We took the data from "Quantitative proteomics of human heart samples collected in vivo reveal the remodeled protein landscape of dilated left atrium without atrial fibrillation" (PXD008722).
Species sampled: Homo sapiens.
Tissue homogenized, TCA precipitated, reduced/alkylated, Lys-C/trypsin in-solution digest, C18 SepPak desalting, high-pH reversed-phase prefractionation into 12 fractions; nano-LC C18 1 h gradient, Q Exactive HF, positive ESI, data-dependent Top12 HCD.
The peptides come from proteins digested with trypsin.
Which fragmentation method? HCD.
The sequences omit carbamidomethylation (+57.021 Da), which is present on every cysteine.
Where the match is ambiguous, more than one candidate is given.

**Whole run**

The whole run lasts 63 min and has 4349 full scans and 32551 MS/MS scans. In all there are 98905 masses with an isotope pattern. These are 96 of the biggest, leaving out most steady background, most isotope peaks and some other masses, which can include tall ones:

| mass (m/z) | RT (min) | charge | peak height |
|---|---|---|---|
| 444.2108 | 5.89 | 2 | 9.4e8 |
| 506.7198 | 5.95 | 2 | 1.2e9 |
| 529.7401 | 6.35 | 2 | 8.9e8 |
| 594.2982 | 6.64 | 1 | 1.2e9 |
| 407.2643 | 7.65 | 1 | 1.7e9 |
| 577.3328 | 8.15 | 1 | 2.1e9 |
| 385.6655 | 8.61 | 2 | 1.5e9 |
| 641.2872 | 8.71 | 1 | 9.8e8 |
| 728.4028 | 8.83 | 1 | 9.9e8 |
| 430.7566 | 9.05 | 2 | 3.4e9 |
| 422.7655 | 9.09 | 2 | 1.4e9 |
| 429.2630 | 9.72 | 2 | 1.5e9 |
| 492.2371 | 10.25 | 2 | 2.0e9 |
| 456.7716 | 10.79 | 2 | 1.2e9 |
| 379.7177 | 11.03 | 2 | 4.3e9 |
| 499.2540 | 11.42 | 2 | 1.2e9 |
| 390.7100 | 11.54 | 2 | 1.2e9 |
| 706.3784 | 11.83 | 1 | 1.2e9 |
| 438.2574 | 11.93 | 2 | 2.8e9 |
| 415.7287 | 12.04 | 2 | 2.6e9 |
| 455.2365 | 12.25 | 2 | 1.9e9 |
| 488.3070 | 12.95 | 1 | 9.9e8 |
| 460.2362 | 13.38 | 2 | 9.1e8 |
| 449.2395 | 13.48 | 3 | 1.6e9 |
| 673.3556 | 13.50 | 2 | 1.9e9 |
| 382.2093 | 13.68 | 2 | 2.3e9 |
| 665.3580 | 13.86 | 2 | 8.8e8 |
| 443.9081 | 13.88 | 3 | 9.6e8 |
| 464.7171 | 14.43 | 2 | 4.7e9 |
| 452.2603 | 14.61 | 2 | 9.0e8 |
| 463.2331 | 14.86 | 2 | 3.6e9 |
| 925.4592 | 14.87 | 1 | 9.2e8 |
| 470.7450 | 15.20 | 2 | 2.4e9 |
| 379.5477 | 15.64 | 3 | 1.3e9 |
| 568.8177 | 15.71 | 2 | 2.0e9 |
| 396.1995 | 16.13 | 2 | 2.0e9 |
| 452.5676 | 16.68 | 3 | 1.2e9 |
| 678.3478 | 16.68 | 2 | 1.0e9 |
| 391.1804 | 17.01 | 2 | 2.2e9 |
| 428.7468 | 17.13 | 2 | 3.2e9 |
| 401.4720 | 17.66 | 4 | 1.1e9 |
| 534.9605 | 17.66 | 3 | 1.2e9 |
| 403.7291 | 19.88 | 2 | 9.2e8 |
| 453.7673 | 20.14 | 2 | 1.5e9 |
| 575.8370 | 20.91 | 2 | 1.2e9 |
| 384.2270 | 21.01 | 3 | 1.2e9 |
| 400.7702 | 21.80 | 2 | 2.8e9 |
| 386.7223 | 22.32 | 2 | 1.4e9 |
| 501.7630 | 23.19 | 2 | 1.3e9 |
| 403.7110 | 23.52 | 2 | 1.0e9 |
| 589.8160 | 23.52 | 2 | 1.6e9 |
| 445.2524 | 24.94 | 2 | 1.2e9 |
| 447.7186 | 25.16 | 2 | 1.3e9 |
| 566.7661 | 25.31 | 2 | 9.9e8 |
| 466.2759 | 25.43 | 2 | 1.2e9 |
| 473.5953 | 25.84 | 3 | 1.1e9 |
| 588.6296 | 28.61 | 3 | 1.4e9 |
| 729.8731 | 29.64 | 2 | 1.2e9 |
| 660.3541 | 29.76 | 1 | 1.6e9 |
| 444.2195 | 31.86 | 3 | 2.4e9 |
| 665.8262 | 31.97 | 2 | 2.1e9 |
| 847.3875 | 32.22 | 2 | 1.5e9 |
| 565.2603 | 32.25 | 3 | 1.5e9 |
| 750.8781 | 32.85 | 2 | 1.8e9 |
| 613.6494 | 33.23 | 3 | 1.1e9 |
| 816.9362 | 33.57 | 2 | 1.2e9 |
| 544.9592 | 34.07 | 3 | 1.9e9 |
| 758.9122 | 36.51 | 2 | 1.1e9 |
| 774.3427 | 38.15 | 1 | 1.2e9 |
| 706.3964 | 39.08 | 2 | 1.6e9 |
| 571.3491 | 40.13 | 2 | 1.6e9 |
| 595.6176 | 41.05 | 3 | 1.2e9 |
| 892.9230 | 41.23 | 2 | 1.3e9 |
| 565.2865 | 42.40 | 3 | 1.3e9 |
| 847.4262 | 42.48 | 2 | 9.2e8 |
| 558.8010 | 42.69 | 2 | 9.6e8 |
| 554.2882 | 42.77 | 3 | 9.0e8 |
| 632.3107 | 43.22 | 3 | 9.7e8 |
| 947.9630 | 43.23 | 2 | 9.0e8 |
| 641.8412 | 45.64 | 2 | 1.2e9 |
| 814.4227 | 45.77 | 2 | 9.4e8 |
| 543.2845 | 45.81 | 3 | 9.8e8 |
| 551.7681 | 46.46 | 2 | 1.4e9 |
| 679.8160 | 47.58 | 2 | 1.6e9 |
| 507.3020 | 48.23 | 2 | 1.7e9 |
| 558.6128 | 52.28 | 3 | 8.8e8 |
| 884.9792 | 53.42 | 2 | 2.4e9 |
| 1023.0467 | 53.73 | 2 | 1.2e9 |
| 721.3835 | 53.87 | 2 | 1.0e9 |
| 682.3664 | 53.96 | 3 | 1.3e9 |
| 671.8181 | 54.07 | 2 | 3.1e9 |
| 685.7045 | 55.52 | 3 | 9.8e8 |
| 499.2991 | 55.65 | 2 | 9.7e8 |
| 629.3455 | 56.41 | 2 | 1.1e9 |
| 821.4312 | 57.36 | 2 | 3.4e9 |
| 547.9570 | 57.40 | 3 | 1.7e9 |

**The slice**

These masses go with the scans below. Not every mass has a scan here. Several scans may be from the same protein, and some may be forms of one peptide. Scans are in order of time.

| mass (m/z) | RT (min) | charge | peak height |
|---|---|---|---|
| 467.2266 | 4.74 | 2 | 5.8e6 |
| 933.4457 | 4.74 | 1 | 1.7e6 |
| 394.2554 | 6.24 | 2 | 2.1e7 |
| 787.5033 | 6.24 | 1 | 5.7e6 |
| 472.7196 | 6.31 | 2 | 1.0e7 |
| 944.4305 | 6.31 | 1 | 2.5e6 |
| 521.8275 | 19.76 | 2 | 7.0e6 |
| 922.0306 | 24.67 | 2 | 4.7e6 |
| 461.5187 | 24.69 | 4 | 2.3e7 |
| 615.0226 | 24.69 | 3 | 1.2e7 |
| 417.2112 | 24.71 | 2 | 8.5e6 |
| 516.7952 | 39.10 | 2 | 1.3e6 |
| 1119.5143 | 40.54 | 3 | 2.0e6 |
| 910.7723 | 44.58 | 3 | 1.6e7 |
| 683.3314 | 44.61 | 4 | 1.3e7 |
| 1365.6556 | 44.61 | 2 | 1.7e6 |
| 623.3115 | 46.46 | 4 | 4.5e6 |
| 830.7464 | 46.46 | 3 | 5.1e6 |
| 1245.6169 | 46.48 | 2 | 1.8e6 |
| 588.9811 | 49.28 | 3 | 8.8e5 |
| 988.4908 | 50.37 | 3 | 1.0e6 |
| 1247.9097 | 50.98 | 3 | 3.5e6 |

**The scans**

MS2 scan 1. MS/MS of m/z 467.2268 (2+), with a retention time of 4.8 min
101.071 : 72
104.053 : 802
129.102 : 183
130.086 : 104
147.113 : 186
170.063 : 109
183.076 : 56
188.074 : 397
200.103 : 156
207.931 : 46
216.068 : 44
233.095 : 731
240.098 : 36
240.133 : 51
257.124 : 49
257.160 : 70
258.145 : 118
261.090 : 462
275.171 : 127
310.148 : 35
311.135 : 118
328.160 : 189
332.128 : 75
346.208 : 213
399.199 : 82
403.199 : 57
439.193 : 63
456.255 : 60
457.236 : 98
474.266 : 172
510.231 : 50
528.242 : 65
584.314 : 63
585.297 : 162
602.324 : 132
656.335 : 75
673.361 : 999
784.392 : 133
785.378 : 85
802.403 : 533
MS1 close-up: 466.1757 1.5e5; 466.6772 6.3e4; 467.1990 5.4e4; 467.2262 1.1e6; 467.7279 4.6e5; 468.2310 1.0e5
Proposed sequence: MEAQQAQK, secure, 99%
From: A-kinase anchor protein 12 (AKAP12, Q02952)
Identified fragments:
101.071 : 72 (imm. Q)
104.053 : 802 (imm. M)
129.102 : 183 (y1-H2O)
130.086 : 104 (y1-NH3)
147.113 : 186 (y1)
170.063 : 109 (unassigned)
183.076 : 56 (unassigned)
188.074 : 397 (unassigned)
200.103 : 156 (int AQ)
207.931 : 46 (unassigned)
216.068 : 44 (unassigned)
233.095 : 731 (a2)
240.098 : 36 (unassigned)
240.133 : 51 (unassigned)
257.124 : 49 (int QQ)
257.160 : 70 (y2-H2O)
258.145 : 118 (y2-NH3)
261.090 : 462 (b2)
275.171 : 127 (y2)
310.148 : 35 (unassigned)
311.135 : 118 (unassigned)
328.160 : 189 (int AQQ)
332.128 : 75 (b3)
346.208 : 213 (y3)
399.199 : 82 (int AQQA)
403.199 : 57 (unassigned)
439.193 : 63 (unassigned)
456.255 : 60 (y4-H2O)
457.236 : 98 (y4-NH3)
474.266 : 172 (y4)
510.231 : 50 (unassigned)
528.242 : 65 (unassigned)
584.314 : 63 (unassigned)
585.297 : 162 (y5-NH3)
602.324 : 132 (y5)
656.335 : 75 (y6-NH3)
673.361 : 999 (y6)
784.392 : 133 (y7-H2O)
785.378 : 85 (y7-NH3)
802.403 : 533 (y7)

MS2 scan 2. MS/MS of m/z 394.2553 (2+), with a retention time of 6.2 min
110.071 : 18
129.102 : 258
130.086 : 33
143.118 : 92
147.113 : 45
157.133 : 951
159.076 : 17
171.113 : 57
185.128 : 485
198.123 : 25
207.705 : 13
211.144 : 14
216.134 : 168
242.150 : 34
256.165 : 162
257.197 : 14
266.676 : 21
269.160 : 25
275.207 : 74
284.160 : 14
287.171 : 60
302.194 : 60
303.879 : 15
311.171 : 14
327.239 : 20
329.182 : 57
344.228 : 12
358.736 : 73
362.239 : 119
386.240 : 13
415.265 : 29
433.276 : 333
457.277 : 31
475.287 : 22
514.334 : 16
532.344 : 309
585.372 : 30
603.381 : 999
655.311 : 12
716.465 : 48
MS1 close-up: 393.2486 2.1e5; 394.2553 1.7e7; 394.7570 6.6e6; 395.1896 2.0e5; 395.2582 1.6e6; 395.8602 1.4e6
Proposed sequence: ALAVASKK, secure, 99%
From: Myosin-10 (MYH10, P35580)
Identified fragments:
110.071 : 18 (unassigned)
129.102 : 258 (y1-H2O)
130.086 : 33 (y1-NH3)
143.118 : 92 (int AV-CO)
147.113 : 45 (y1)
157.133 : 951 (a2)
159.076 : 17 (int AS)
171.113 : 57 (int AV)
185.128 : 485 (b2)
198.123 : 25 (int SK-H2O)
207.705 : 13 (unassigned)
211.144 : 14 (unassigned)
216.134 : 168 (int SK)
242.150 : 34 (int AVA)
256.165 : 162 (b3)
257.197 : 14 (y2-H2O)
266.676 : 21 (y5++)
269.160 : 25 (int ASK-H2O)
275.207 : 74 (y2)
284.160 : 14 (unassigned)
287.171 : 60 (int ASK)
302.194 : 60 (y6++)
303.879 : 15 (unassigned)
311.171 : 14 (unassigned)
327.239 : 20 (unassigned)
329.182 : 57 (int AVAS)
344.228 : 12 (y3-H2O)
358.736 : 73 (y7++)
362.239 : 119 (y3)
386.240 : 13 (int VASK)
415.265 : 29 (y4-H2O)
433.276 : 333 (y4)
457.277 : 31 (unassigned)
475.287 : 22 (unassigned)
514.334 : 16 (y5-H2O)
532.344 : 309 (y5)
585.372 : 30 (y6-H2O)
603.381 : 999 (y6)
655.311 : 12 (unassigned)
716.465 : 48 (y7)

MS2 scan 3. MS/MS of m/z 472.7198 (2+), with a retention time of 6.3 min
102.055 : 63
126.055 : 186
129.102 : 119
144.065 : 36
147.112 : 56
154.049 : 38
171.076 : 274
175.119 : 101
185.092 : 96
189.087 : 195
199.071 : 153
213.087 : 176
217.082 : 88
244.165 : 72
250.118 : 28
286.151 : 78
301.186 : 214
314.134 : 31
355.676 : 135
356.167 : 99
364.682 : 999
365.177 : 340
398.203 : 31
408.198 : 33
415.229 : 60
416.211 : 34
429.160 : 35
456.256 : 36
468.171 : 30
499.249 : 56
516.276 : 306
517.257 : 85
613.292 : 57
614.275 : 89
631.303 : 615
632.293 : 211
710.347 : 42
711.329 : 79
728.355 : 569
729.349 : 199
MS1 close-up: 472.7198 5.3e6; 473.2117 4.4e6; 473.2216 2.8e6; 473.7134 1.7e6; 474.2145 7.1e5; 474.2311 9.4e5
Proposed sequence: ESPDTNGPK, secure, 99%
From: A-kinase anchor protein 12 (AKAP12, Q02952)
Identified fragments:
102.055 : 63 (a1)
126.055 : 186 (unassigned)
129.102 : 119 (y1-H2O)
144.065 : 36 (unassigned)
147.112 : 56 (y1)
154.049 : 38 (unassigned)
171.076 : 274 (unassigned)
175.119 : 101 (unassigned)
185.092 : 96 (int SP)
189.087 : 195 (a2)
199.071 : 153 (b2-H2O)
213.087 : 176 (int PD)
217.082 : 88 (b2)
244.165 : 72 (y2)
250.118 : 28 (unassigned)
286.151 : 78 (unassigned)
301.186 : 214 (y3)
314.134 : 31 (b3)
355.676 : 135 (y7-H2O++)
356.167 : 99 (y7-NH3++)
364.682 : 999 (y7++)
365.177 : 340 (unassigned)
398.203 : 31 (y4-NH3)
408.198 : 33 (y8++)
415.229 : 60 (y4)
416.211 : 34 (unassigned)
429.160 : 35 (b4)
456.256 : 36 (unassigned)
468.171 : 30 (unassigned)
499.249 : 56 (y5-NH3)
516.276 : 306 (y5)
517.257 : 85 (unassigned)
613.292 : 57 (y6-H2O)
614.275 : 89 (y6-NH3)
631.303 : 615 (y6)
632.293 : 211 (unassigned)
710.347 : 42 (y7-H2O)
711.329 : 79 (y7-NH3)
728.355 : 569 (y7)
729.349 : 199 (unassigned)

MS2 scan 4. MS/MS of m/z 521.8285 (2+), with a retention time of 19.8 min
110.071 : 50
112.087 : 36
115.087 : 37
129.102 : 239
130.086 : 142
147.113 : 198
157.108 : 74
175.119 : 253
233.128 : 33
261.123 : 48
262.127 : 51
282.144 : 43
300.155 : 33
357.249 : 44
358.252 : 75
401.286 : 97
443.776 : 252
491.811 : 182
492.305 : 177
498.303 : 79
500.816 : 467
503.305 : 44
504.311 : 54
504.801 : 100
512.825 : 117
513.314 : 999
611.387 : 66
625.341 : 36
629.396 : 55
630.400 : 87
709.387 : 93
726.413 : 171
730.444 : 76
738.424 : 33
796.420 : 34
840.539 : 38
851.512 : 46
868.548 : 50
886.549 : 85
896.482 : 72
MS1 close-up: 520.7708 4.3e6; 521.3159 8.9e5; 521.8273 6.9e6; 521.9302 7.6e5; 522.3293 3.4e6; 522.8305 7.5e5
Proposed sequence: RRLSELLR, secure, 98%
From: Heat shock protein HSP 90-beta (HSP90AB1, P08238)
Identified fragments:
110.071 : 50 (unassigned)
112.087 : 36 (imm. R-NH3)
115.087 : 37 (unassigned)
129.102 : 239 (unassigned)
130.086 : 142 (unassigned)
147.113 : 198 (unassigned)
157.108 : 74 (y1-H2O)
175.119 : 253 (y1)
233.128 : 33 (unassigned)
261.123 : 48 (unassigned)
262.127 : 51 (unassigned)
282.144 : 43 (unassigned)
300.155 : 33 (unassigned)
357.249 : 44 (unassigned)
358.252 : 75 (unassigned)
401.286 : 97 (y3)
443.776 : 252 (y7++)
491.811 : 182 (unassigned)
492.305 : 177 (unassigned)
498.303 : 79 (unassigned)
500.816 : 467 (unassigned)
503.305 : 44 (unassigned)
504.311 : 54 (unassigned)
504.801 : 100 (unassigned)
512.825 : 117 (prec-H2O++)
513.314 : 999 (prec-NH3++)
611.387 : 66 (unassigned)
625.341 : 36 (b5-NH3)
629.396 : 55 (unassigned)
630.400 : 87 (unassigned)
709.387 : 93 (unassigned)
726.413 : 171 (unassigned)
730.444 : 76 (y6)
738.424 : 33 (b6-NH3)
796.420 : 34 (unassigned)
840.539 : 38 (unassigned)
851.512 : 46 (b7-NH3)
868.548 : 50 (unassigned)
886.549 : 85 (y7)
896.482 : 72 (unassigned)

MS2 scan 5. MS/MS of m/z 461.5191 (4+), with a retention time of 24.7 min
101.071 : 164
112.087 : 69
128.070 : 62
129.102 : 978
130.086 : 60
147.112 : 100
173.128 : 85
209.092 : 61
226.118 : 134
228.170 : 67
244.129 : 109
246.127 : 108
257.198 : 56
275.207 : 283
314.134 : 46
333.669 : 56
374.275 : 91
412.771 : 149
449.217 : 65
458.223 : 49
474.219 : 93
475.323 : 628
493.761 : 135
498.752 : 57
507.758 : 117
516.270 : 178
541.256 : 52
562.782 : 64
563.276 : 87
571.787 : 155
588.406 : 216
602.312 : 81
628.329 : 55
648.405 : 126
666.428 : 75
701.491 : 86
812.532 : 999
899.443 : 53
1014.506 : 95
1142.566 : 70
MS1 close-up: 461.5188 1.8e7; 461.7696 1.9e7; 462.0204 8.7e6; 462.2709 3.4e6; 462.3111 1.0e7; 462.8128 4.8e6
Proposed sequence: DKTEKPDTVQLLTVKK, secure, 99%
From: A-kinase anchor protein 12 (AKAP12, Q02952)
Identified fragments:
101.071 : 164 (imm. Q)
112.087 : 69 (unassigned)
128.070 : 62 (unassigned)
129.102 : 978 (y1-H2O)
130.086 : 60 (y1-NH3)
147.112 : 100 (y1)
173.128 : 85 (unassigned)
209.092 : 61 (unassigned)
226.118 : 134 (b2-H2O)
228.170 : 67 (int VK)
244.129 : 109 (b2)
246.127 : 108 (unassigned)
257.198 : 56 (y2-H2O)
275.207 : 283 (y2)
314.134 : 46 (int PDT)
333.669 : 56 (unassigned)
374.275 : 91 (y3)
412.771 : 149 (unassigned)
449.217 : 65 (b8-H2O++)
458.223 : 49 (b8++)
474.219 : 93 (b4)
475.323 : 628 (y4)
493.761 : 135 (unassigned)
498.752 : 57 (b9-H2O++)
507.758 : 117 (b9++)
516.270 : 178 (unassigned)
541.256 : 52 (int PDTVQ)
562.782 : 64 (b10-H2O++)
563.276 : 87 (b10-NH3++)
571.787 : 155 (b10++)
588.406 : 216 (y5)
602.312 : 81 (b5)
628.329 : 55 (b11++)
648.405 : 126 (unassigned)
666.428 : 75 (unassigned)
701.491 : 86 (y6)
812.532 : 999 (unassigned)
899.443 : 53 (unassigned)
1014.506 : 95 (b9)
1142.566 : 70 (b10)

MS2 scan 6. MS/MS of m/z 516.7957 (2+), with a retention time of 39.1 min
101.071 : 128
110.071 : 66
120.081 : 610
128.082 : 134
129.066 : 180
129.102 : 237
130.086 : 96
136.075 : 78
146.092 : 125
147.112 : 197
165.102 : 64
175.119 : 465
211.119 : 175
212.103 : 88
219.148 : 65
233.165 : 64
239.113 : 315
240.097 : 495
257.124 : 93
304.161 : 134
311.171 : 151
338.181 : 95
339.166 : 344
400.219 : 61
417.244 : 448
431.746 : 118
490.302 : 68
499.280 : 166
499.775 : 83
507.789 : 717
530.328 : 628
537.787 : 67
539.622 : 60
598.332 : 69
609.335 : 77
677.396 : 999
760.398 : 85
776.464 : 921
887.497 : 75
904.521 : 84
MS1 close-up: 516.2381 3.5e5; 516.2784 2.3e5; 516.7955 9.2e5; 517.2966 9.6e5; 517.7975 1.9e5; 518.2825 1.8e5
Proposed sequence: QQVFLLER, secure, 99%
From: Mitochondrial genome maintenance exonuclease 1 (MGME1, Q9BQP7)
Identified fragments:
101.071 : 128 (a1)
110.071 : 66 (unassigned)
120.081 : 610 (imm. F)
128.082 : 134 (unassigned)
129.066 : 180 (unassigned)
129.102 : 237 (unassigned)
130.086 : 96 (unassigned)
136.075 : 78 (unassigned)
146.092 : 125 (unassigned)
147.112 : 197 (unassigned)
165.102 : 64 (unassigned)
175.119 : 465 (y1)
211.119 : 175 (unassigned)
212.103 : 88 (unassigned)
219.148 : 65 (unassigned)
233.165 : 64 (unassigned)
239.113 : 315 (b2-H2O)
240.097 : 495 (b2-NH3)
257.124 : 93 (b2)
304.161 : 134 (y2)
311.171 : 151 (unassigned)
338.181 : 95 (b3-H2O)
339.166 : 344 (b3-NH3)
400.219 : 61 (y3-NH3)
417.244 : 448 (y3)
431.746 : 118 (unassigned)
490.302 : 68 (unassigned)
499.280 : 166 (unassigned)
499.775 : 83 (unassigned)
507.789 : 717 (prec-H2O++)
530.328 : 628 (y4)
537.787 : 67 (unassigned)
539.622 : 60 (unassigned)
598.332 : 69 (b5-H2O)
609.335 : 77 (unassigned)
677.396 : 999 (y5)
760.398 : 85 (unassigned)
776.464 : 921 (y6)
887.497 : 75 (y7-NH3)
904.521 : 84 (y7)

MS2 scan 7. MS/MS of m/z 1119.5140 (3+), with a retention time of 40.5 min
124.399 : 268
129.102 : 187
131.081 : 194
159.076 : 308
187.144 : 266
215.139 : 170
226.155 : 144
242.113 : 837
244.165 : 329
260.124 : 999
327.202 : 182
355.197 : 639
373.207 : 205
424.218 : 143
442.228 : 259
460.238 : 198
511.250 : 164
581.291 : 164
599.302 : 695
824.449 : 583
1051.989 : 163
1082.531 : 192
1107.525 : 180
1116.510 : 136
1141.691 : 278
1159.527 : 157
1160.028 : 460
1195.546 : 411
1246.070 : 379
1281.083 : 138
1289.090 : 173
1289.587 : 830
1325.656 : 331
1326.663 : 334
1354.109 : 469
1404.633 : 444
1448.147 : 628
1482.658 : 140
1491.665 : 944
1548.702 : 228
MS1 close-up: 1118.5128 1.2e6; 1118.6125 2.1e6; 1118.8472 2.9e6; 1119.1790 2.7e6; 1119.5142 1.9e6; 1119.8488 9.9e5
Proposed sequence: SATLSSTESTASEMQ(deam)EEMKGSVEEPKPEEPK as its M+2 isotope, probable, 90%
From: A-kinase anchor protein 12 (AKAP12, Q02952)
Identified fragments:
124.399 : 268 (unassigned)
129.102 : 187 (y1-H2O)
131.081 : 194 (a2)
159.076 : 308 (b2)
187.144 : 266 (int TL-CO)
215.139 : 170 (int TL)
226.155 : 144 (y2-H2O)
242.113 : 837 (b3-H2O)
244.165 : 329 (y2)
260.124 : 999 (b3)
327.202 : 182 (unassigned)
355.197 : 639 (b4-H2O)
373.207 : 205 (b4)
424.218 : 143 (unassigned)
442.228 : 259 (b5-H2O)
460.238 : 198 (b5)
511.250 : 164 (unassigned)
581.291 : 164 (y5-H2O)
599.302 : 695 (y5)
824.449 : 583 (y7)
1051.989 : 163 (y18++)
1082.531 : 192 (y9)
1107.525 : 180 (unassigned)
1116.510 : 136 (y19++)
1141.691 : 278 (unassigned)
1159.527 : 157 (unassigned)
1160.028 : 460 (y20++)
1195.546 : 411 (y21++)
1246.070 : 379 (y22++)
1281.083 : 138 (y23-NH3++)
1289.090 : 173 (unassigned)
1289.587 : 830 (y23++)
1325.656 : 331 (y12)
1326.663 : 334 (y12 iso1)
1354.109 : 469 (y24++)
1404.633 : 444 (y25++)
1448.147 : 628 (y26++)
1482.658 : 140 (b28-H2O++)
1491.665 : 944 (b28++)
1548.702 : 228 (unassigned)

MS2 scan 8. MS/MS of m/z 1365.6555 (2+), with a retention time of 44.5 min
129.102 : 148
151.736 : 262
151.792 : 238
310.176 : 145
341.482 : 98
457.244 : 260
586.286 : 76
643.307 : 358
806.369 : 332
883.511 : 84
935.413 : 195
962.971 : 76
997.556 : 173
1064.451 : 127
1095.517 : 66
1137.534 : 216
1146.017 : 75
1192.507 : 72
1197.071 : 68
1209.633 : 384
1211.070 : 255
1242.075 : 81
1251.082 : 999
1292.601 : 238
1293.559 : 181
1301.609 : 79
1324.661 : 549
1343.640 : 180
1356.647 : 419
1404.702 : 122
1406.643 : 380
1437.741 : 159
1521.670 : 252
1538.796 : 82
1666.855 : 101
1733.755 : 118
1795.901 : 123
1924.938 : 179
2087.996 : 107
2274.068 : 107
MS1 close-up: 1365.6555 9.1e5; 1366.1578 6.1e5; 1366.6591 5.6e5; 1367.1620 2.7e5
Proposed sequence: TKPIWTRNPDDITQEEYGEFYK, secure, 98%
From: Heat shock protein HSP 90-beta (HSP90AB1, P08238)
Identified fragments:
129.102 : 148 (y1-H2O)
151.736 : 262 (unassigned)
151.792 : 238 (unassigned)
310.176 : 145 (y2)
341.482 : 98 (unassigned)
457.244 : 260 (y3)
586.286 : 76 (y4)
643.307 : 358 (y5)
806.369 : 332 (y6)
883.511 : 84 (b7)
935.413 : 195 (y7)
962.971 : 76 (b16++)
997.556 : 173 (b8)
1064.451 : 127 (y8)
1095.517 : 66 (unassigned)
1137.534 : 216 (b19++)
1146.017 : 75 (y18++)
1192.507 : 72 (y9)
1197.071 : 68 (unassigned)
1209.633 : 384 (b10)
1211.070 : 255 (b20++)
1242.075 : 81 (y20-H2O++)
1251.082 : 999 (y20++)
1292.601 : 238 (b21++)
1293.559 : 181 (y10)
1301.609 : 79 (unassigned)
1324.661 : 549 (b11)
1343.640 : 180 (unassigned)
1356.647 : 419 (prec-H2O++)
1404.702 : 122 (unassigned)
1406.643 : 380 (y11)
1437.741 : 159 (b12)
1521.670 : 252 (y12)
1538.796 : 82 (b13)
1666.855 : 101 (b14)
1733.755 : 118 (y14)
1795.901 : 123 (b15)
1924.938 : 179 (b16)
2087.996 : 107 (b17)
2274.068 : 107 (b19)

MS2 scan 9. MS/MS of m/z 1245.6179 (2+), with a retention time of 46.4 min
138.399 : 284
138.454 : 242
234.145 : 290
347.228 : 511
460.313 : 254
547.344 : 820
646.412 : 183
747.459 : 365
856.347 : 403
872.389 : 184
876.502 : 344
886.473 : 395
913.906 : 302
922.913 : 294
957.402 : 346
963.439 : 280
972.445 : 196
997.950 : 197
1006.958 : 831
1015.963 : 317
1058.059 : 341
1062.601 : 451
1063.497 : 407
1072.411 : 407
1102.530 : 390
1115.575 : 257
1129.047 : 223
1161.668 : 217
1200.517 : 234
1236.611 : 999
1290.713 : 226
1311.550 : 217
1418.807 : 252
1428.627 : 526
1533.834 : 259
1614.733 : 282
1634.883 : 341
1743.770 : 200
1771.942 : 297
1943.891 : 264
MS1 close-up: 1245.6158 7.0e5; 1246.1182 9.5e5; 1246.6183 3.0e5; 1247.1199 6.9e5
Proposed sequence: MEDTLEHTDKEVSVETVSILSK, secure, 99%
From: A-kinase anchor protein 12 (AKAP12, Q02952)
Identified fragments:
138.399 : 284 (unassigned)
138.454 : 242 (unassigned)
234.145 : 290 (y2)
347.228 : 511 (y3)
460.313 : 254 (y4)
547.344 : 820 (y5)
646.412 : 183 (y6)
747.459 : 365 (y7)
856.347 : 403 (b7)
872.389 : 184 (b15++)
876.502 : 344 (y8)
886.473 : 395 (y16++)
913.906 : 302 (b16-H2O++)
922.913 : 294 (b16++)
957.402 : 346 (b8)
963.439 : 280 (b17-H2O++)
972.445 : 196 (b17++)
997.950 : 197 (unassigned)
1006.958 : 831 (b18-H2O++)
1015.963 : 317 (b18++)
1058.059 : 341 (y19++)
1062.601 : 451 (y10)
1063.497 : 407 (b19-H2O++)
1072.411 : 407 (unassigned)
1102.530 : 390 (unassigned)
1115.575 : 257 (y20++)
1129.047 : 223 (b20++)
1161.668 : 217 (y11)
1200.517 : 234 (b10)
1236.611 : 999 (prec-H2O++)
1290.713 : 226 (y12)
1311.550 : 217 (b11-H2O)
1418.807 : 252 (y13)
1428.627 : 526 (b12)
1533.834 : 259 (y14)
1614.733 : 282 (b14)
1634.883 : 341 (y15)
1743.770 : 200 (b15)
1771.942 : 297 (y16)
1943.891 : 264 (b17)

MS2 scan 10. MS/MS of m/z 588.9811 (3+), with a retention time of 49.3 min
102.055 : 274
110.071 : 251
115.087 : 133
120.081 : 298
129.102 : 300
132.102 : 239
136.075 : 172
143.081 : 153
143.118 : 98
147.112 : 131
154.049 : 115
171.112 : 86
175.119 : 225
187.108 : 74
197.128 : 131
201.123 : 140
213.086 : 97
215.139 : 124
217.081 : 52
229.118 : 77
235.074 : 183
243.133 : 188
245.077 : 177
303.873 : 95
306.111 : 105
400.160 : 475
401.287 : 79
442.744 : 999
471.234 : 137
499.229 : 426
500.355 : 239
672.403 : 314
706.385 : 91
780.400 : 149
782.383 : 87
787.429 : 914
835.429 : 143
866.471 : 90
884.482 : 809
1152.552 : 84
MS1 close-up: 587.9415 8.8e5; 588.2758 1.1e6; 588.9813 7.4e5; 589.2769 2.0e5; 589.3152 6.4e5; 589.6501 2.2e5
Proposed sequence: unknown

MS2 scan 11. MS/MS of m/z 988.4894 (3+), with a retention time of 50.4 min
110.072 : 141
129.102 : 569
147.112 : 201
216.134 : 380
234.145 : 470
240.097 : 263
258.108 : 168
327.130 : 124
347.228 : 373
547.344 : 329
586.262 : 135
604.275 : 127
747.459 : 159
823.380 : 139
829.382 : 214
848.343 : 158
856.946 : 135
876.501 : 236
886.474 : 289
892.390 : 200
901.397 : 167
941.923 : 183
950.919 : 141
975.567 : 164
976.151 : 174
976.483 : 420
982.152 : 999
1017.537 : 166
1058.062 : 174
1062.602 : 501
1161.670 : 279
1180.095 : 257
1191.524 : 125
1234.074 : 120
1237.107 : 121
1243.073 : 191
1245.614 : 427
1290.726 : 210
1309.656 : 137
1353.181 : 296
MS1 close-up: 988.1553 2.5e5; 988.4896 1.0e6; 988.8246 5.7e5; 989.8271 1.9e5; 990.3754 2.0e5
Proposed sequence: EQSKMEDTLEHTDKEVSVETVSILSK as its M+1 isotope, secure, 99%
From: A-kinase anchor protein 12 (AKAP12, Q02952)
Identified fragments:
110.072 : 141 (imm. H)
129.102 : 569 (y1-H2O)
147.112 : 201 (y1)
216.134 : 380 (y2-H2O)
234.145 : 470 (y2)
240.097 : 263 (b2-H2O)
258.108 : 168 (b2)
327.130 : 124 (b3-H2O)
347.228 : 373 (y3)
547.344 : 329 (y5)
586.262 : 135 (b5-H2O)
604.275 : 127 (b5)
747.459 : 159 (y7)
823.380 : 139 (unassigned)
829.382 : 214 (unassigned)
848.343 : 158 (b7)
856.946 : 135 (unassigned)
876.501 : 236 (y8)
886.474 : 289 (y16++)
892.390 : 200 (b15-H2O++)
901.397 : 167 (b15++)
941.923 : 183 (b16-H2O++)
950.919 : 141 (unassigned)
975.567 : 164 (y9)
976.151 : 174 (unassigned)
976.483 : 420 (unassigned)
982.152 : 999 (prec-H2O+++)
1017.537 : 166 (unassigned)
1058.062 : 174 (y19++)
1062.602 : 501 (y10)
1161.670 : 279 (y11)
1180.095 : 257 (y21++)
1191.524 : 125 (b10)
1234.074 : 120 (unassigned)
1237.107 : 121 (y22-NH3++)
1243.073 : 191 (b22-H2O++)
1245.614 : 427 (y22++)
1290.726 : 210 (unassigned)
1309.656 : 137 (y23++)
1353.181 : 296 (y24++)

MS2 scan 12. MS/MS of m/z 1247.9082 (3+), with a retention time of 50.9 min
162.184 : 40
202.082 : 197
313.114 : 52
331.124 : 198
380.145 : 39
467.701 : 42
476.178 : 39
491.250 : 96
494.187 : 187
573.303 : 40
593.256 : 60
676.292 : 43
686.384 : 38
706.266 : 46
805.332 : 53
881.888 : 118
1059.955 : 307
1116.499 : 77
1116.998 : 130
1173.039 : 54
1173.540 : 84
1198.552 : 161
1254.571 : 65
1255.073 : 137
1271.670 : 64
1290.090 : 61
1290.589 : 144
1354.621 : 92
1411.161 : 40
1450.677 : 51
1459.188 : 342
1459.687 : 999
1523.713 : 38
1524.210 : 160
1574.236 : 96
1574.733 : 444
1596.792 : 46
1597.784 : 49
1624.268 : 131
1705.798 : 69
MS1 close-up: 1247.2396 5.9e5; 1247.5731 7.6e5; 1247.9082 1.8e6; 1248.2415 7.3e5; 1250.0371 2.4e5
Proposed sequence: NSEYVTEPIQ(deam)AYIIPSGDAHQSEYIAPCDCRR as its M+1 isotope, probable, 90%
From: Xaa-Pro aminopeptidase 1 (XPNPEP1, Q9NQW7)
Identified fragments:
162.184 : 40 (unassigned)
202.082 : 197 (b2)
313.114 : 52 (b3-H2O)
331.124 : 198 (b3)
380.145 : 39 (int SEY)
467.701 : 42 (y7++)
476.178 : 39 (b4-H2O)
491.250 : 96 (y3)
494.187 : 187 (b4)
573.303 : 40 (unassigned)
593.256 : 60 (b5)
676.292 : 43 (b6-H2O)
686.384 : 38 (unassigned)
706.266 : 46 (unassigned)
805.332 : 53 (b7-H2O)
881.888 : 118 (y14++)
1059.955 : 307 (y18++)
1116.499 : 77 (y19++)
1116.998 : 130 (y19++ iso1)
1173.039 : 54 (y20++)
1173.540 : 84 (y20++ iso1)
1198.552 : 161 (unassigned)
1254.571 : 65 (y21++)
1255.073 : 137 (y21++ iso1)
1271.670 : 64 (unassigned)
1290.090 : 61 (y22++)
1290.589 : 144 (y22++ iso1)
1354.621 : 92 (y23++)
1411.161 : 40 (y24++)
1450.677 : 51 (y25-H2O++)
1459.188 : 342 (unassigned)
1459.687 : 999 (y25++)
1523.713 : 38 (unassigned)
1524.210 : 160 (y26++)
1574.236 : 96 (unassigned)
1574.733 : 444 (y27++)
1596.792 : 46 (unassigned)
1597.784 : 49 (unassigned)
1624.268 : 131 (y28++)
1705.798 : 69 (y29++)

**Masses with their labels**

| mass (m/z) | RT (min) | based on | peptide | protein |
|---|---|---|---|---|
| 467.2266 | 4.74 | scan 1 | MEAQQAQK | AKAP12 |
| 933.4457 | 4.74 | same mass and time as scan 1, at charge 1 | MEAQQAQK | AKAP12 |
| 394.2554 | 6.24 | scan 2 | ALAVASKK | MYH10 |
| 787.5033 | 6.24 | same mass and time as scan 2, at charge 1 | ALAVASKK | MYH10 |
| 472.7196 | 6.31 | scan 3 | ESPDTNGPK | AKAP12 |
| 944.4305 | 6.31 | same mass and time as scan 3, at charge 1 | ESPDTNGPK | AKAP12 |
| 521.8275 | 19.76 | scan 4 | RRLSELLR | HSP90AB1 |
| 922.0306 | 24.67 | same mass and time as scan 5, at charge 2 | DKTEKPDTVQLLTVKK | AKAP12 |
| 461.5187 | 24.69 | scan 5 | DKTEKPDTVQLLTVKK | AKAP12 |
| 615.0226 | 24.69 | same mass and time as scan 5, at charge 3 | DKTEKPDTVQLLTVKK | AKAP12 |
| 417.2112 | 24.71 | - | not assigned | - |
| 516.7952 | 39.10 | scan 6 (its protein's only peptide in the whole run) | QQVFLLER | MGME1 (rests on one peptide) |
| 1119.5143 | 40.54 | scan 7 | SATLSSTESTASEMQ(deam)EEMKGSVEEPKPEEPK as its M+2 isotope | AKAP12 |
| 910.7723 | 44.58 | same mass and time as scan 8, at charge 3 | TKPIWTRNPDDITQEEYGEFYK | HSP90AB1 |
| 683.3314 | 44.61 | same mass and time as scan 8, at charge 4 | TKPIWTRNPDDITQEEYGEFYK | HSP90AB1 |
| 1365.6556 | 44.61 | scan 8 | TKPIWTRNPDDITQEEYGEFYK | HSP90AB1 |
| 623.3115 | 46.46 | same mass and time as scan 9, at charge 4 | MEDTLEHTDKEVSVETVSILSK | AKAP12 |
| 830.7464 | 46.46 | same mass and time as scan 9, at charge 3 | MEDTLEHTDKEVSVETVSILSK | AKAP12 |
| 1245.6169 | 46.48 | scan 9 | MEDTLEHTDKEVSVETVSILSK | AKAP12 |
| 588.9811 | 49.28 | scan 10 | not assigned | - |
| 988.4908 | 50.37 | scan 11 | EQSKMEDTLEHTDKEVSVETVSILSK as its M+1 isotope | AKAP12 |
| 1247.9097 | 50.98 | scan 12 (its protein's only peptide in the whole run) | NSEYVTEPIQ(deam)AYIIPSGDAHQSEYIAPCDCRR as its M+1 isotope | XPNPEP1 (rests on one peptide) |

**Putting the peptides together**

- Scans 1, 3, 5, 7, 9 and 11: 6 peptides of A-kinase anchor protein 12 (AKAP12, Q02952). These scans cover residues 188-203, 640-670, 860-867, 1235-1260 and 1726-1734 of its 1782 residues.
- Scans 4 and 8: 2 peptides of Heat shock protein HSP 90-beta (HSP90AB1, P08238). These scans cover residues 285-306 and 449-456 of its 724 residues.